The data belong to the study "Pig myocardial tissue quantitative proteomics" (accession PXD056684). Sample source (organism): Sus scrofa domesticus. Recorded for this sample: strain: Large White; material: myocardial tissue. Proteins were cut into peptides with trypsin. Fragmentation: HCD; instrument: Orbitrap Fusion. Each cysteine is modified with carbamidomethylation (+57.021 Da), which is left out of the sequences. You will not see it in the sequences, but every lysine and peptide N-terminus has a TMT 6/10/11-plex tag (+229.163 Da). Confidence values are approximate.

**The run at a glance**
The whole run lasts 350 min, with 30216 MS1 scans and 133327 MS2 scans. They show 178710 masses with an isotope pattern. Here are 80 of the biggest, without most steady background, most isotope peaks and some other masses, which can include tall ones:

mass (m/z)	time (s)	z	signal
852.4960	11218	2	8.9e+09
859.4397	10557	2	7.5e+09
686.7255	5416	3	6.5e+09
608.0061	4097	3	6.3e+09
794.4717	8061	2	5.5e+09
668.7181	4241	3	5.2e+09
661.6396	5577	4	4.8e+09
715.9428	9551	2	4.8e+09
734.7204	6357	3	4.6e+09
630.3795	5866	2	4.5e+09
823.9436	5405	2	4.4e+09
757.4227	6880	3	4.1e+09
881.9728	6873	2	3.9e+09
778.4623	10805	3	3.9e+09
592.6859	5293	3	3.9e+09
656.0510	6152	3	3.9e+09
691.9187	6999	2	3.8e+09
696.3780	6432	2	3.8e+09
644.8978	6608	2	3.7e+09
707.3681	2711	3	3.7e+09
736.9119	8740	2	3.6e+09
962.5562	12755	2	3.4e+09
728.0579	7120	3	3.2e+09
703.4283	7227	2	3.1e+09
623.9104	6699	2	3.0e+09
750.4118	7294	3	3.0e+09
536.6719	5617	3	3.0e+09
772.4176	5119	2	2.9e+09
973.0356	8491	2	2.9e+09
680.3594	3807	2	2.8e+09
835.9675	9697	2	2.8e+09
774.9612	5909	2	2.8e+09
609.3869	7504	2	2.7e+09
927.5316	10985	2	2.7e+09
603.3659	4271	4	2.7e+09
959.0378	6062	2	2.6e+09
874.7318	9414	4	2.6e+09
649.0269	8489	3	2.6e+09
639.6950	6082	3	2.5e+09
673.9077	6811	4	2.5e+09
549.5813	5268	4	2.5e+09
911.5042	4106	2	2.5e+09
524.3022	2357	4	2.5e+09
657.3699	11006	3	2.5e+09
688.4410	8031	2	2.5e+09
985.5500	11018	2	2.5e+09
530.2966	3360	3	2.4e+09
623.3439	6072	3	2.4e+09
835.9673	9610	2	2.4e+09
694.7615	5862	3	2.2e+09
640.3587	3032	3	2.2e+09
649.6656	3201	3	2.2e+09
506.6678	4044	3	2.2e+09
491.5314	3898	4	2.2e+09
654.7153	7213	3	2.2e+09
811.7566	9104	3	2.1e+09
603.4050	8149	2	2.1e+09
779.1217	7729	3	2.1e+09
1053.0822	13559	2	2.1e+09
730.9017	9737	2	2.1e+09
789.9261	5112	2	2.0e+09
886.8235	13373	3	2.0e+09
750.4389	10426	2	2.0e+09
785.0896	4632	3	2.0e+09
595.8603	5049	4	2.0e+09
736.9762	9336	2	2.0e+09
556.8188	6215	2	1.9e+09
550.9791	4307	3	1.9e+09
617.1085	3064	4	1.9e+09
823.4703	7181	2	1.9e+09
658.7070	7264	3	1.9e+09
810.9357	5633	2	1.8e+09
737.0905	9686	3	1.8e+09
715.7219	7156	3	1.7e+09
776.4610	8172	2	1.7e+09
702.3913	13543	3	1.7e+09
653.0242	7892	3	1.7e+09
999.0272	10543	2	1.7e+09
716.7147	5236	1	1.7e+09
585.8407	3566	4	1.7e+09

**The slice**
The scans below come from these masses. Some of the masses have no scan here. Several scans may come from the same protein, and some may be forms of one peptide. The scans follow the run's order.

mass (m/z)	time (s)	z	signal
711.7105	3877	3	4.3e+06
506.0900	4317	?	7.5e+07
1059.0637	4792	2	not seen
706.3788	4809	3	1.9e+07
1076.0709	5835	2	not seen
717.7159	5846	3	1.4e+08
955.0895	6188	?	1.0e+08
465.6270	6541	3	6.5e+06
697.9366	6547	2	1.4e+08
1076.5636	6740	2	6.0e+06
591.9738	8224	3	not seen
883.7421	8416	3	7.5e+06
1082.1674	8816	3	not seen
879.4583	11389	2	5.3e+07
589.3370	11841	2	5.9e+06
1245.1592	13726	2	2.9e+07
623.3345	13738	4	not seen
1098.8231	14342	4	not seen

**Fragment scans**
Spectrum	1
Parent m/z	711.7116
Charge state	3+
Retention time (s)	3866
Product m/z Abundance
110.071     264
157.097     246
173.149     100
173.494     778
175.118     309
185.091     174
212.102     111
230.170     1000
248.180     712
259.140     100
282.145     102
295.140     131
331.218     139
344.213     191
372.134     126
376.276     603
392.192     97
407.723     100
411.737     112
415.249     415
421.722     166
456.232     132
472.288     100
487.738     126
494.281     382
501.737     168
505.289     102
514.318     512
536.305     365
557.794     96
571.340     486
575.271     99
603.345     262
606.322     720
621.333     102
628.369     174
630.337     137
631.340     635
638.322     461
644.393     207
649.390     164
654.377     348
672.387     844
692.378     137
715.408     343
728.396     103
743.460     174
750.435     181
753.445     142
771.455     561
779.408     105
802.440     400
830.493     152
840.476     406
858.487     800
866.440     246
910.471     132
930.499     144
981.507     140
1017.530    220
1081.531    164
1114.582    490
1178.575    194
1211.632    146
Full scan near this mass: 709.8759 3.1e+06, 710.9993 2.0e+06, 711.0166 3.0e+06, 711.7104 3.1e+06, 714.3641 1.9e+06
Best hit: NAVGTVSPPSQSSGVIM(ox)TR
Certainty: almost certain, 99%
Ion assignments: y1 (175.118), y3++ (212.102), tag ion (230.170), y2-NH3 (259.140), SPP internal (282.145), b1 (344.213), b2 (415.249), y4-CH4SO (472.288), b3 (514.318), b4 (571.340), y12-CH4SO++ (606.322), y12++ (638.322), a5 (644.393), b5-H2O (654.377), b5 (672.387), y6 (692.378), y7-CH4SO (715.408), a6 (743.460), b6-H2O (753.445), b6 (771.455), y7 (779.408), y8-CH4SO (802.440), a7 (830.493), b7-H2O (840.476), b7 (858.487), y8 (866.440), y9-CH4SO (930.499), y10-CH4SO (1017.530), y10 (1081.531), y11-CH4SO (1114.582), y11 (1178.575), y12-CH4SO (1211.632)
Probably mixed in: TYHPNCFACTICK (3+, m/z 710.68): y1 (376.276), b2 (494.281), y2 (536.305), b3 (631.340), y3 (649.390), b4 (728.396), y4 (750.435), y5 (910.471), y6 (981.507)

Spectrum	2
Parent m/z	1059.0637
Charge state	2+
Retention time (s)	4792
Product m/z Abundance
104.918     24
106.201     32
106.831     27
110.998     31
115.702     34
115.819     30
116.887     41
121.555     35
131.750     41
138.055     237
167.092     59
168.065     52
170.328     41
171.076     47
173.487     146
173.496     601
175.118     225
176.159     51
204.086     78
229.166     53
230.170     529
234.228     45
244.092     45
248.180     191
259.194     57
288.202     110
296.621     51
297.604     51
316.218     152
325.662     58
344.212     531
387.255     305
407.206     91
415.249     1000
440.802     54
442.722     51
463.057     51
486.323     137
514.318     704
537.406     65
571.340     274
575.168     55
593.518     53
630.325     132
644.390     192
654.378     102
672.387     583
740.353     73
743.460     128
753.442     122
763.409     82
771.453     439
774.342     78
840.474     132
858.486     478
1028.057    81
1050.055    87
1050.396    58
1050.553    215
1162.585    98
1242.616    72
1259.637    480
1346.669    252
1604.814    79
Relative to scan 1, the neutral mass is about 16.00 Da lighter. The peaks in common include scan 1's b1, b2, b3, b4, b5, b6, b7 and y1. Shifted by that mass, divided by the ion's charge: scan 1's y7 to 763.409, y11 to 1162.585, y12++ to 630.325.
Best hit: NAVGTVSPPSQSSGVIMTR
Certainty: almost certain, 99%
Ion assignments: y1 (175.118), tag ion (230.170), a1 (316.218), b1 (344.212), a2 (387.255), y3 (407.206), b2 (415.249), a3 (486.323), b3 (514.318), b4 (571.340), y12++ (630.325), a5 (644.390), b5-H2O (654.378), b5 (672.387), a6 (743.460), b6-H2O (753.442), y7 (763.409), b6 (771.453), b7-H2O (840.474), b7 (858.486), p-H2O++ (1050.055), p-NH3++ (1050.553), y11 (1162.585), y12-NH3 (1242.616), y12 (1259.637), y13 (1346.669)

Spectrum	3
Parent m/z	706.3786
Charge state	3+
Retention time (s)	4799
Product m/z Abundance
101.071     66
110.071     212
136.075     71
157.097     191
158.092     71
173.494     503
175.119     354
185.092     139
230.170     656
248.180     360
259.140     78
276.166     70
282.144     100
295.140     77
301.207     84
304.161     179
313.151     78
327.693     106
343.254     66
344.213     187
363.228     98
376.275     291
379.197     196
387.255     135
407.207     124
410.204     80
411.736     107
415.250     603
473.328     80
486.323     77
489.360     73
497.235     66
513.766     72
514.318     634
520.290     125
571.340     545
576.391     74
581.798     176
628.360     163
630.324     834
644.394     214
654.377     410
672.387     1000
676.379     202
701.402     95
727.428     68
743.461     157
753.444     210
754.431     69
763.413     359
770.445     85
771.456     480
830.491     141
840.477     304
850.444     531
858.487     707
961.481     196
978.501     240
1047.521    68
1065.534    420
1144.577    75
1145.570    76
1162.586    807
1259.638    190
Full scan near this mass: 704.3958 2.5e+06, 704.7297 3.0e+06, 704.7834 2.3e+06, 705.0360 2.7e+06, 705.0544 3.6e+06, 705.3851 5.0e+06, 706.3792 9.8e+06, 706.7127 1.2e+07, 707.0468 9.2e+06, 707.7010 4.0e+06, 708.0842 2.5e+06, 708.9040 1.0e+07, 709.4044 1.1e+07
The same neutral mass as scan 2, in a different charge state and at about the same time. The peaks in common include scan 2's b6, b7, y1, y3, y7, y11, y12 and y12++.
Best hit: NAVGTVSPPSQSSGVIMTR
Certainty: almost certain, 99%
Ion assignments: imm. Q (101.071), VG internal (157.097), y1-NH3 (158.092), y1 (175.119), SP internal (185.092), tag ion (230.170), y2-NH3 (259.140), y2 (276.166), SPP internal (282.144), PSQ-H2O internal (295.140), PSQ internal (313.151), b1 (344.213), a2 (387.255), y3 (407.207), PPSQ internal (410.204), b2 (415.250), a3 (486.323), PPSQS internal (497.235), b3 (514.318), y4 (520.290), b4 (571.340), y11++ (581.798), y12++ (630.324), a5 (644.394), b5-H2O (654.377), b5 (672.387), y6 (676.379), a6 (743.461), b6-H2O (753.444), b6-NH3 (754.431), y7 (763.413), b6 (771.456), a7 (830.491), b7-H2O (840.477), y8 (850.444), b7 (858.487), y9-NH3 (961.481), y9 (978.501), y10-H2O (1047.521), y10 (1065.534), y11-H2O (1144.577), y11-NH3 (1145.570), y11 (1162.586), y12 (1259.638)

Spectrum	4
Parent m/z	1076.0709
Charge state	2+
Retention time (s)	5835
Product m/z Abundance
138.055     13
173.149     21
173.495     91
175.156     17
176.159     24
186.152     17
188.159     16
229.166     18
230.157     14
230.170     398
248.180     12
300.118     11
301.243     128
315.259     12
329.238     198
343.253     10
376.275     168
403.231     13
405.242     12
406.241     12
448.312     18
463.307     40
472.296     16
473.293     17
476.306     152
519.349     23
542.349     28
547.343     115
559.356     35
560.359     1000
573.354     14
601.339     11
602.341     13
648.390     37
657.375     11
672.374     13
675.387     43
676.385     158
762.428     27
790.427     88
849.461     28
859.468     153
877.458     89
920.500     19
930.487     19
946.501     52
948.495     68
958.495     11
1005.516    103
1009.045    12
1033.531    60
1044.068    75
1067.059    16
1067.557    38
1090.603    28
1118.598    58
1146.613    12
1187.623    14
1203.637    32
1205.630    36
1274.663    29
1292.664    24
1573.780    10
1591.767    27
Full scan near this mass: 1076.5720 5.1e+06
Best hit: VFAENSAGLSSPSDPSK
Certainty: almost certain, 99%
Ion assignments: tag ion (230.170), PSD internal (300.118), a1 (301.243), b1 (329.238), y1 (376.275), a2 (448.312), y2 (463.307), b2 (476.306), a3 (519.349), y3-H2O (542.349), b3 (547.343), y3 (560.359), a4 (648.390), y4-H2O (657.375), y4 (675.387), b4 (676.385), a5 (762.428), b5 (790.427), a6 (849.461), y6 (859.468), b6 (877.458), a7 (920.500), b7-H2O (930.487), y7 (946.501), b7 (948.495), b8 (1005.516), y8 (1033.531), p-H2O++ (1067.059), p-NH3++ (1067.557), a9 (1090.603), b9 (1118.598), y9 (1146.613), b10-H2O (1187.623), y10 (1203.637), b10 (1205.630), y11 (1274.663), b11 (1292.664), b14 (1591.767)

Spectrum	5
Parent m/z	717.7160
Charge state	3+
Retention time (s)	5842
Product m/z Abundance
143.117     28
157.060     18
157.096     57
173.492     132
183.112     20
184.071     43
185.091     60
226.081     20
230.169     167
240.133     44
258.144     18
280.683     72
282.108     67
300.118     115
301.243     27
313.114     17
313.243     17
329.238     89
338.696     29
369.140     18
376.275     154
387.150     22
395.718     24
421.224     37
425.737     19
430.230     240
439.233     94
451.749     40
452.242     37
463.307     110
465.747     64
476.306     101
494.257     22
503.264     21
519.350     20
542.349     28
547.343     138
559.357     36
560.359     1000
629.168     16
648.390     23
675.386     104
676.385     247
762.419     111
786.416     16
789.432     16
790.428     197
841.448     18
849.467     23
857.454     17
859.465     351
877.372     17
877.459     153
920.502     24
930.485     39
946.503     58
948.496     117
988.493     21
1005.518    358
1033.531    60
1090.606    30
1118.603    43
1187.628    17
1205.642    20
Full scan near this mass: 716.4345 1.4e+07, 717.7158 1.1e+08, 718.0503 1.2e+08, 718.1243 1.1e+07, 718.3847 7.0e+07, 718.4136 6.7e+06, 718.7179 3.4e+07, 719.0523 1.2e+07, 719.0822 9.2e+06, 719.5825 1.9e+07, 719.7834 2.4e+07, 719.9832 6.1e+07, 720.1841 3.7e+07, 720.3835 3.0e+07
Same neutral mass as scan 4, in a different charge state and at about the same time. The peaks in common include that scan's b10, y1, y2, y3, y4, y6, y7 and y8.
Best hit: VFAENSAGLSSPSDPSK
Certainty: almost certain, 99%
Ion assignments: SP-CO internal (157.096), SP internal (185.091), tag ion (230.169), GLS-H2O internal (240.133), GLS internal (258.144), y3++ (280.683), PSD-H2O internal (282.108), PSD internal (300.118), a1 (301.243), b1 (329.238), y1 (376.275), SPSD internal (387.150), y2 (463.307), b2 (476.306), a3 (519.350), y3-H2O (542.349), b3 (547.343), y3 (560.359), a4 (648.390), y4 (675.386), b4 (676.385), y5 (762.419), b5 (790.428), a6 (849.467), y6 (859.465), b6 (877.459), a7 (920.502), b7-H2O (930.485), y7 (946.503), b7 (948.496), b8-NH3 (988.493), b8 (1005.518), y8 (1033.531), a9 (1090.606), b9 (1118.603), b10-H2O (1187.628), b10 (1205.642)

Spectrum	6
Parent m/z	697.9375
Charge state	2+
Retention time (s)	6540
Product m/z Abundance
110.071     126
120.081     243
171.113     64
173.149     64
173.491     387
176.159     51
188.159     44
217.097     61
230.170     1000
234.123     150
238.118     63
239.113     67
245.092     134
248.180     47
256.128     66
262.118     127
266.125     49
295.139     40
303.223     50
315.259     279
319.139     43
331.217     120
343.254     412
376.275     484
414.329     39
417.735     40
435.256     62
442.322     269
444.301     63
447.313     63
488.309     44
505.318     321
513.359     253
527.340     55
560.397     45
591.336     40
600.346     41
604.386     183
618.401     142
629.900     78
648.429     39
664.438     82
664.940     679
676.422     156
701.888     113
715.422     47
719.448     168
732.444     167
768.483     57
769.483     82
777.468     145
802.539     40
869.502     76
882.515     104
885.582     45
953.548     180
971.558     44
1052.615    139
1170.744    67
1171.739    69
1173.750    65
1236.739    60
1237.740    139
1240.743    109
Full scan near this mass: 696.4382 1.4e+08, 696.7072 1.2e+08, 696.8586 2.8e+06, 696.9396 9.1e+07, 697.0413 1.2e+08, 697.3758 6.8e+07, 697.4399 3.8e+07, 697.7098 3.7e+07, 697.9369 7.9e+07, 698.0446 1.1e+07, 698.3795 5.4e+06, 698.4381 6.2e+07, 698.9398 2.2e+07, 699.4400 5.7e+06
Best hit: IVAYTIEK
Certainty: almost certain, 99%
Ion assignments: tag ion (230.170), a1 (315.259), b1 (343.254), y1 (376.275), a2 (414.329), b2 (442.322), y2 (505.318), b3 (513.359), y3 (618.401), a4 (648.429), b4 (676.422), y4 (719.448), b5 (777.468), y5 (882.515), y6 (953.548), y7 (1052.615)

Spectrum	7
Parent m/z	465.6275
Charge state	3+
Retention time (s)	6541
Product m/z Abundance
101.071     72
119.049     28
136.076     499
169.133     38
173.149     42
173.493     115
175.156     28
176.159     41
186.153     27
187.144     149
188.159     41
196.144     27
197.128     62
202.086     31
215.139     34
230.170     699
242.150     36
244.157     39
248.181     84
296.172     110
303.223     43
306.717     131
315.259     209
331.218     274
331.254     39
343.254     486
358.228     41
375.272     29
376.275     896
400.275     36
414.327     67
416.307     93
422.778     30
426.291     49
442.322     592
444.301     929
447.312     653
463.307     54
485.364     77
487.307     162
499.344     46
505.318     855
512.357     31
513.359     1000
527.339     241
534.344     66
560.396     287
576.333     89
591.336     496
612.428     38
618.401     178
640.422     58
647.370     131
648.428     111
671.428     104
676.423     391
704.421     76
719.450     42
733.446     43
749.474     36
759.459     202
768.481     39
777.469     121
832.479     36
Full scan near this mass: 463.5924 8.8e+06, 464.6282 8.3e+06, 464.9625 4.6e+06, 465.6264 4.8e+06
Same neutral mass as scan 6, at another charge and at about the same time. Recurring here: scan 6's b2, b3, b4, b5, y1, y2, y3 and y4.
Best hit: IVAYTIEK
Certainty: almost certain, 99%
Ion assignments: imm. Y (136.076), TI-CO internal (187.144), TI-H2O internal (197.128), TI internal (215.139), tag ion (230.170), y2-H2O++ (244.157), a1 (315.259), b1 (343.254), y1 (376.275), a2 (414.327), b2 (442.322), a3 (485.364), y2-H2O (487.307), y2 (505.318), b3 (513.359), y3 (618.401), a4 (648.428), b4 (676.423), y4 (719.450), a5 (749.474), b5-H2O (759.459), b5 (777.469)
Probably mixed in: TLM(ox)LQIAK (3+, m/z 464.63): b2 (444.301), y2 (447.312), y3 (560.396), b3 (591.336), b4 (704.421), b5 (832.479)

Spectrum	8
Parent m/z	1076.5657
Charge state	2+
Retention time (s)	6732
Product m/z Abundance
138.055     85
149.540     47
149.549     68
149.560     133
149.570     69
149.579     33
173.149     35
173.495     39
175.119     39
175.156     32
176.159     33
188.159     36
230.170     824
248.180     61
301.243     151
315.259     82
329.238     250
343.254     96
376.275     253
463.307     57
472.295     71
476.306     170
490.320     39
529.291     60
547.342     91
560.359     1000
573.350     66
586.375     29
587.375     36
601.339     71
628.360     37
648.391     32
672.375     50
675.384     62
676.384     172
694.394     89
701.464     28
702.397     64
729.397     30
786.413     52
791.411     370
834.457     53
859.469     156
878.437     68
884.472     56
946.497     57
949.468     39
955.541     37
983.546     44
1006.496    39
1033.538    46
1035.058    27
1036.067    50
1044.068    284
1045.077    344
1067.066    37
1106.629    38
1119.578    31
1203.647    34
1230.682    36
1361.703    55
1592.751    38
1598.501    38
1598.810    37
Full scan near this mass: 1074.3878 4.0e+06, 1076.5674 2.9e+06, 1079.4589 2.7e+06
Compared with scan 4, this peptide measures about 0.99 Da heavier. Shared peaks include scan 4's y1, y2, y3, y4, y6, y7, y8 and y10. Shifted by that mass: that scan's b5 to 791.411, b6 to 878.437, b7 to 949.468, b8 to 1006.496, b9 to 1119.578.
Best hit: VFAEN(deam)SAGLSSPSDPSK
Certainty: almost certain, 99%
Ion assignments: tag ion (230.170), a1 (301.243), b1 (329.238), y1 (376.275), y2 (463.307), b2 (476.306), b3 (547.342), y3 (560.359), a4 (648.391), y4 (675.384), b4 (676.384), b5 (791.411), y6 (859.469), b6 (878.437), y7 (946.497), b7 (949.468), b8 (1006.496), y8 (1033.538), b9 (1119.578), y10 (1203.647), y12 (1361.703), b14 (1592.751)

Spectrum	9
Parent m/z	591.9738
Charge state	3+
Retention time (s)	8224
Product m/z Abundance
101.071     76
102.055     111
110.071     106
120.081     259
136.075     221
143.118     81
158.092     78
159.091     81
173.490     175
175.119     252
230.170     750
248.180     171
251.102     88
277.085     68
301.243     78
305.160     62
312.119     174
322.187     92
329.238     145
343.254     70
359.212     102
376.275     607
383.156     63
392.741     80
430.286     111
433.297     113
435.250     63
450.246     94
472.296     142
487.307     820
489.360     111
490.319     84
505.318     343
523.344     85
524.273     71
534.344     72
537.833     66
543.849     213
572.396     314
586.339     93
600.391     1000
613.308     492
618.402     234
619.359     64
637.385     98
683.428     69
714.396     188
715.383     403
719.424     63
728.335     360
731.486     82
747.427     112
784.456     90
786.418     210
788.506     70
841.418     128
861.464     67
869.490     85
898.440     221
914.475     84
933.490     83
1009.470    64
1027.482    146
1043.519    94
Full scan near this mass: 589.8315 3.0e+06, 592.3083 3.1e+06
Best hit: VTGLM(ox)EGLDYQFR
Certainty: almost certain, 99%
Ion assignments: imm. Q (101.071), imm. E (102.055), imm. F (120.081), imm. Y (136.075), y1-NH3 (158.092), y1 (175.119), tag ion (230.170), M(ox)E internal (277.085), a1 (301.243), y2-NH3 (305.160), y2 (322.187), b1 (329.238), b2 (430.286), y3 (450.246), b3 (487.307), a4 (572.396), b4 (600.391), y4 (613.308), b5-CH4SO (683.428), y5 (728.335), b5 (747.427), y6 (841.418), b7-CH4SO (869.490), y7 (898.440), b7 (933.490), y8-H2O (1009.470), y8 (1027.482)

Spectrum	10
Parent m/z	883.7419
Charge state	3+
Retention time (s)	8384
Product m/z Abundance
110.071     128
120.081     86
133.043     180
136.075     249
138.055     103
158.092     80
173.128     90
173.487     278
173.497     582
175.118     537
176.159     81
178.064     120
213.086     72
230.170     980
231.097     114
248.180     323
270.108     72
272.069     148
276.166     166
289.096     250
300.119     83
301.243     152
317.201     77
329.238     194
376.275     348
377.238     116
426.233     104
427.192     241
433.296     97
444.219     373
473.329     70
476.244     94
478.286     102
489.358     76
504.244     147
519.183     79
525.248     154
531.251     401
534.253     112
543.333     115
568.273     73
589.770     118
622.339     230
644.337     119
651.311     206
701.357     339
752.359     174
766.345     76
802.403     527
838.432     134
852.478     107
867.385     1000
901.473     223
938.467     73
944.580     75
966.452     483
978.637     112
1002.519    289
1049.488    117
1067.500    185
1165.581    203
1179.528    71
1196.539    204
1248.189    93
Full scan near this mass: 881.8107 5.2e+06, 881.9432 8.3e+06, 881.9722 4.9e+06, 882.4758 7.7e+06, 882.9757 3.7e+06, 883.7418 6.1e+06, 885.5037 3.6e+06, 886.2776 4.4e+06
Best hit: CNFTDVTECQYTVTGLSPGDR
Certainty: almost certain, 99%
Ion assignments: imm. F (120.081), imm. C(cam) (133.043), imm. Y (136.075), y1-NH3 (158.092), y1 (175.118), TE-H2O internal (213.086), tag ion (230.170), TE internal (231.097), PGD internal (270.108), CQ internal (289.096), y4-NH3 (427.192), y4 (444.219), a2 (476.244), b2 (504.244), TECQ internal (519.183), y5 (531.251), y6 (644.337), b3 (651.311), y7 (701.357), b4 (752.359), y8 (802.403), b5 (867.385), y9 (901.473), b6 (966.452), y10 (1002.519), b7-H2O (1049.488), b7 (1067.500), y11 (1165.581), b8 (1196.539)

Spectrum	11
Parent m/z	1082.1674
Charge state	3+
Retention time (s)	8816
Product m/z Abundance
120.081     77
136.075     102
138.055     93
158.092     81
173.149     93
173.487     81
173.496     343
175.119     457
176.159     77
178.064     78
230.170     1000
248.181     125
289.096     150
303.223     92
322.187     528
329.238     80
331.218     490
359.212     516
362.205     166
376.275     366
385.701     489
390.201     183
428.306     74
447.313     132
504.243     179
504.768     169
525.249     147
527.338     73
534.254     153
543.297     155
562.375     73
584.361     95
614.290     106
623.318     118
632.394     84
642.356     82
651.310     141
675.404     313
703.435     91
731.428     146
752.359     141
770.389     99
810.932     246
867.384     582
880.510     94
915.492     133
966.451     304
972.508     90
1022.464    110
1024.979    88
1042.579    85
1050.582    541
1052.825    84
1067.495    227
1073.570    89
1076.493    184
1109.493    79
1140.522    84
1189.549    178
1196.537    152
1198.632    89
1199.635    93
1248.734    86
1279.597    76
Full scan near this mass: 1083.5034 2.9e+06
Against scan 10, this peptide measures about 595.28 Da heavier. Shared peaks include that scan's b2, b3, b4, b5, b6, b7, b8 and y1.
Best hit: CNFTDVTECQYTVTGLSPGDRYEFR
Certainty: almost certain, 99%
Ion assignments: imm. F (120.081), imm. Y (136.075), y1-NH3 (158.092), y1 (175.119), tag ion (230.170), CQ internal (289.096), y2 (322.187), a1 (362.205), y5++ (385.701), b1 (390.201), b2 (504.243), y4 (614.290), a3 (623.318), b3 (651.310), b4 (752.359), y5 (770.389), b5 (867.384), b6 (966.451), y8-NH3 (1022.464), y17++ (1024.979), b7 (1067.495), p-NH3+++ (1076.493), y9-NH3 (1109.493), y20++ (1189.549), b8 (1196.537), y11-NH3 (1279.597)

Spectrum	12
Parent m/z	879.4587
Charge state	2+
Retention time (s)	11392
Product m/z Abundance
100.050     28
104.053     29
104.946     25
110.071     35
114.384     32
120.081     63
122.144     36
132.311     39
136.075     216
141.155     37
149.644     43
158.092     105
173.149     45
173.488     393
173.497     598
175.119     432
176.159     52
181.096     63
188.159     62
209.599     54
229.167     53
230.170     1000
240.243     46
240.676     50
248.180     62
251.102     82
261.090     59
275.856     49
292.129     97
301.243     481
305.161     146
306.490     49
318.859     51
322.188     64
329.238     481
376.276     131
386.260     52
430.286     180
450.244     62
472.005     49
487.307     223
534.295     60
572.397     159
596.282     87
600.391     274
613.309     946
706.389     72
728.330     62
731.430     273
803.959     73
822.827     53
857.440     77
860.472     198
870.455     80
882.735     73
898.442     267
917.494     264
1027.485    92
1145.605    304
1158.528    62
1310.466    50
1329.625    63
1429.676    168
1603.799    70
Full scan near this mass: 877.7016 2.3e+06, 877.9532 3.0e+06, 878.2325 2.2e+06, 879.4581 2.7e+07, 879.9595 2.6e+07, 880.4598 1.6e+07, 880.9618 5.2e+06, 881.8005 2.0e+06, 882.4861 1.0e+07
Compared with scan 9, this peptide measures about 16.00 Da lighter. Recurring here: that scan's b4, y1, y2, y3, y4, y5, y7 and y8. Moved by the same mass: scan 9's b5 to 731.430, b7 to 917.494.
Best hit: VTGLMEGLDYQFR
Certainty: almost certain, 99%
Ion assignments: imm. M (104.053), imm. F (120.081), imm. Y (136.075), y1-NH3 (158.092), y1 (175.119), tag ion (230.170), ME internal (261.090), YQ internal (292.129), a1 (301.243), y2-NH3 (305.161), y2 (322.188), b1 (329.238), b2 (430.286), y3 (450.244), b3 (487.307), a4 (572.397), y4-NH3 (596.282), b4 (600.391), y4 (613.309), y5 (728.330), b5 (731.430), b6 (860.472), p-H2O++ (870.455), y7 (898.442), b7 (917.494), y8 (1027.485), b9 (1145.605), y9 (1158.528), y12 (1429.676)

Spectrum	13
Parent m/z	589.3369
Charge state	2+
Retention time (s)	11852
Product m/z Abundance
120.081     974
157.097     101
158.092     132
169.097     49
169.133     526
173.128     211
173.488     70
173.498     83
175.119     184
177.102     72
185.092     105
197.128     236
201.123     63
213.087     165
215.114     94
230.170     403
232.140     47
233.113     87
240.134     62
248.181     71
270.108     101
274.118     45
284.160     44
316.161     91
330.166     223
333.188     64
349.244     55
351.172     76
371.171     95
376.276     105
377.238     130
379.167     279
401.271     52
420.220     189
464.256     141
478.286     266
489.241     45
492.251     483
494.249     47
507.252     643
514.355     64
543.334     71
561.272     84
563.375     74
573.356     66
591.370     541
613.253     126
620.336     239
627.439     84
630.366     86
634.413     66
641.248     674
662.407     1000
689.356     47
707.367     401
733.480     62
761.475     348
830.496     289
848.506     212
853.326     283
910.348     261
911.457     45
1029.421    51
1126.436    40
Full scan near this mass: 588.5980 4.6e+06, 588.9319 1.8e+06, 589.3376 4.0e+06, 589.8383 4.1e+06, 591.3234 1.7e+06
Best hit: FTLAVSPVD
Certainty: almost certain, 99%
Ion assignments: imm. F (120.081), tag ion (230.170), y2 (233.113), VSP internal (284.160), y3 (330.166), a1 (349.244), b1 (377.238), b2 (478.286), a3 (563.375), b3-H2O (573.356), b3 (591.370), a4 (634.413), b4 (662.407), a5 (733.480), b5 (761.475), b6-H2O (830.496), b6 (848.506)

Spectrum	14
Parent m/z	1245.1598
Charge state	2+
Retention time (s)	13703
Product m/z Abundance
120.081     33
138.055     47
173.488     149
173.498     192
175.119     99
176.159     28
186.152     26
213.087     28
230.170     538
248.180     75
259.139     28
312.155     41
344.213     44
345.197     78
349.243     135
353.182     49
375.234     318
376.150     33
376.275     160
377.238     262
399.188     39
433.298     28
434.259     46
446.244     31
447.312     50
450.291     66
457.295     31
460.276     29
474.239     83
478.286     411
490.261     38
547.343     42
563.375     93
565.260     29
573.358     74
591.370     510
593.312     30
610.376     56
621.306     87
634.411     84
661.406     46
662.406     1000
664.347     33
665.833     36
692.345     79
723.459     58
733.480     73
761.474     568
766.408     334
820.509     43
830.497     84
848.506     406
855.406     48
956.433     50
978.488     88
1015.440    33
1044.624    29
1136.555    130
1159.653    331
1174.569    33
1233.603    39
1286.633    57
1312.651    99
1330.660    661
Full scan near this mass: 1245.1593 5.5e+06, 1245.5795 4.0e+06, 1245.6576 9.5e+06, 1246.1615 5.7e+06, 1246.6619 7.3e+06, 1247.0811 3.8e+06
Relative to scan 13, this peptide measures about 1311.65 Da heavier. The peaks in common include scan 13's b1, b2, b3, b4, b5 and b6.
Best hit: FTLAVSPVDPPGTPDYIDVTR
Certainty: almost certain, 99%
Ion assignments: imm. F (120.081), y1 (175.119), DP internal (213.087), tag ion (230.170), y2-NH3 (259.139), PVD internal (312.155), a1 (349.243), PPGT internal (353.182), y3 (375.234), PDY internal (376.150), b1 (377.238), SPVD internal (399.188), a2 (450.291), b2-H2O (460.276), b2 (478.286), y4 (490.261), a3 (563.375), PPGTPD internal (565.260), b3-H2O (573.358), b3 (591.370), a4 (634.411), b4 (662.406), y12++ (665.833), a5 (733.480), b5 (761.474), y6 (766.408), a6 (820.509), b6-H2O (830.497), b6 (848.506), y8 (978.488), b8 (1044.624), y10 (1136.555), b9 (1159.653), y11 (1233.603), y12-H2O (1312.651), y12 (1330.660)
Probably mixed in: DEFAYCLGCFCDLYAK (2+, m/z 1245.58): y1 (376.275), y2 (447.312), b2 (474.239), y3 (610.376), b3 (621.306), b4 (692.345), y4 (723.459), b5 (855.406), b6 (1015.440)

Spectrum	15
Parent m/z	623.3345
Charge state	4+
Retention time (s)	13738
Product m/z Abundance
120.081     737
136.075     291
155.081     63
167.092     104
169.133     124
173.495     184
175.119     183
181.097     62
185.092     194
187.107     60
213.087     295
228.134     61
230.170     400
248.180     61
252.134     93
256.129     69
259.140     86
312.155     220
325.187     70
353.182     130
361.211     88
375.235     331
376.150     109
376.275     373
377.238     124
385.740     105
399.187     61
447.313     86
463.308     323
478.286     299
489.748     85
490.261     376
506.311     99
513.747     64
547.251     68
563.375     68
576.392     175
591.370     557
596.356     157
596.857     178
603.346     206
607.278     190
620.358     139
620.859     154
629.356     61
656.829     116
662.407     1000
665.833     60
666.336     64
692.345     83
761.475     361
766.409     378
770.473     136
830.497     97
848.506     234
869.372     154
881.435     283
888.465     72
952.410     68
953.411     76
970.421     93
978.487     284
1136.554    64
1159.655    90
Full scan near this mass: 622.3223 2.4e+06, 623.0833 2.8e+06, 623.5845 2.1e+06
Best hit: FTLAVSPVDPPGTPDYIDVTR via the M+1 peak
Certainty: almost certain, 99%
Ion assignments: imm. F (120.081), imm. Y (136.075), PG internal (155.081), y1 (175.119), SP internal (185.092), VS internal (187.107), DP internal (213.087), tag ion (230.170), PPG internal (252.134), PGT internal (256.129), y2-NH3 (259.140), PVD internal (312.155), PPGT internal (353.182), y3 (375.235), PDY internal (376.150), b1 (377.238), SPVD internal (399.187), b2 (478.286), y8++ (489.748), y4 (490.261), a3 (563.375), b3 (591.370), y5 (603.346), y12-H2O++ (656.829), b4 (662.407), y12++ (665.833), y12++ isotope (666.336), b5 (761.475), y6 (766.409), b6-H2O (830.497), b6 (848.506), y7 (881.435), y8 (978.487), y10 (1136.554), b9 (1159.655)

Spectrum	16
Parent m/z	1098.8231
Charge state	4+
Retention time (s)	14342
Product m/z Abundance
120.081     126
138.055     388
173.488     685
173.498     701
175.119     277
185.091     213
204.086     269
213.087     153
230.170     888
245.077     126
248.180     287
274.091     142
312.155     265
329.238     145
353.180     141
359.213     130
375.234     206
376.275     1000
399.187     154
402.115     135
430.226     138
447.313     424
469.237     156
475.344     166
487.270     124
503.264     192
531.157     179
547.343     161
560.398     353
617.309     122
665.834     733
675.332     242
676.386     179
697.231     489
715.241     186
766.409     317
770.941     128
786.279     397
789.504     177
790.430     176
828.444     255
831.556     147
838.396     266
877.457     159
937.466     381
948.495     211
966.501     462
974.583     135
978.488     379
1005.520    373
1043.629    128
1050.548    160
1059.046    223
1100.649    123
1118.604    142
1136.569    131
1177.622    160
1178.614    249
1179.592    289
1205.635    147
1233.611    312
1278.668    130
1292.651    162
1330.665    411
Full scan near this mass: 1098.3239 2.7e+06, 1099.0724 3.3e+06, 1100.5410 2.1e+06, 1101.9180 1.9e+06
Relative to scan 14, this peptide measures about 1902.96 Da heavier. Shared peaks include scan 14's y1, y3, y6, y8, y11, y12 and y12++.
Best hit: VFAENSAGLSSPSDPSKFTLAVSPVDPPGTPDYIDVTR
Certainty: highly likely, 90%
Ion assignments: imm. F (120.081), y1 (175.119), tag ion (230.170), PVD internal (312.155), b1 (329.238), PPGT internal (353.180), y3 (375.234), SPVD internal (399.187), b3 (547.343), y11++ (617.309), y12++ (665.834), b4 (676.386), y6 (766.409), b5 (790.430), b6 (877.457), b7 (948.495), y8 (978.488), b8 (1005.520), b9 (1118.604), b10 (1205.635), y11 (1233.611), y12 (1330.665)

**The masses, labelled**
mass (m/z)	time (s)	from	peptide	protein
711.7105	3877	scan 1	NAVGTVSPPSQSSGVIM(ox)TR	Titin (A0A8D1CN76)
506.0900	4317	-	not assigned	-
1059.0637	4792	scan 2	NAVGTVSPPSQSSGVIMTR	Titin (A0A8D1CN76)
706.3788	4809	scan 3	NAVGTVSPPSQSSGVIMTR	Titin (A0A8D1CN76)
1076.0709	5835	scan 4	VFAENSAGLSSPSDPSK	Titin (A0A8D1CN76)
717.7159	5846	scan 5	VFAENSAGLSSPSDPSK	Titin (A0A8D1CN76)
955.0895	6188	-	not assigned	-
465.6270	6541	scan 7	IVAYTIEK	Titin (A0A8D1CN76)
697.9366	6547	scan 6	IVAYTIEK	Titin (A0A8D1CN76)
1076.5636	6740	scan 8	VFAEN(deam)SAGLSSPSDPSK	Titin (A0A8D1CN76)
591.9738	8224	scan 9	VTGLM(ox)EGLDYQFR	Titin (A0A8D1CN76)
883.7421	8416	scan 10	CNFTDVTECQYTVTGLSPGDR	Titin (A0A8D1CN76)
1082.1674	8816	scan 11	CNFTDVTECQYTVTGLSPGDRYEFR	Titin (A0A8D1CN76)
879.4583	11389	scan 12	VTGLMEGLDYQFR	Titin (A0A8D1CN76)
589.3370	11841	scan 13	FTLAVSPVD	Titin (A0A8D1CN76)
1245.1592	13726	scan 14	FTLAVSPVDPPGTPDYIDVTR	Titin (A0A8D1CN76)
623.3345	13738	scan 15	FTLAVSPVDPPGTPDYIDVTR via the M+1 peak	Titin (A0A8D1CN76)
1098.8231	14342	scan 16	VFAENSAGLSSPSDPSKFTLAVSPVDPPGTPDYIDVTR	Titin (A0A8D1CN76)

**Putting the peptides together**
- Scans 1, 2, 3, 4, 5, 6, 7, 8, 9, 10, 11, 12, 13, 14, 15 and 16: 9 peptides of Titin (A0A8D1CN76). These scans cover residues 21415-21465, 21483-21490, 21500-21524 and 21529-21547 of its 27023 residues.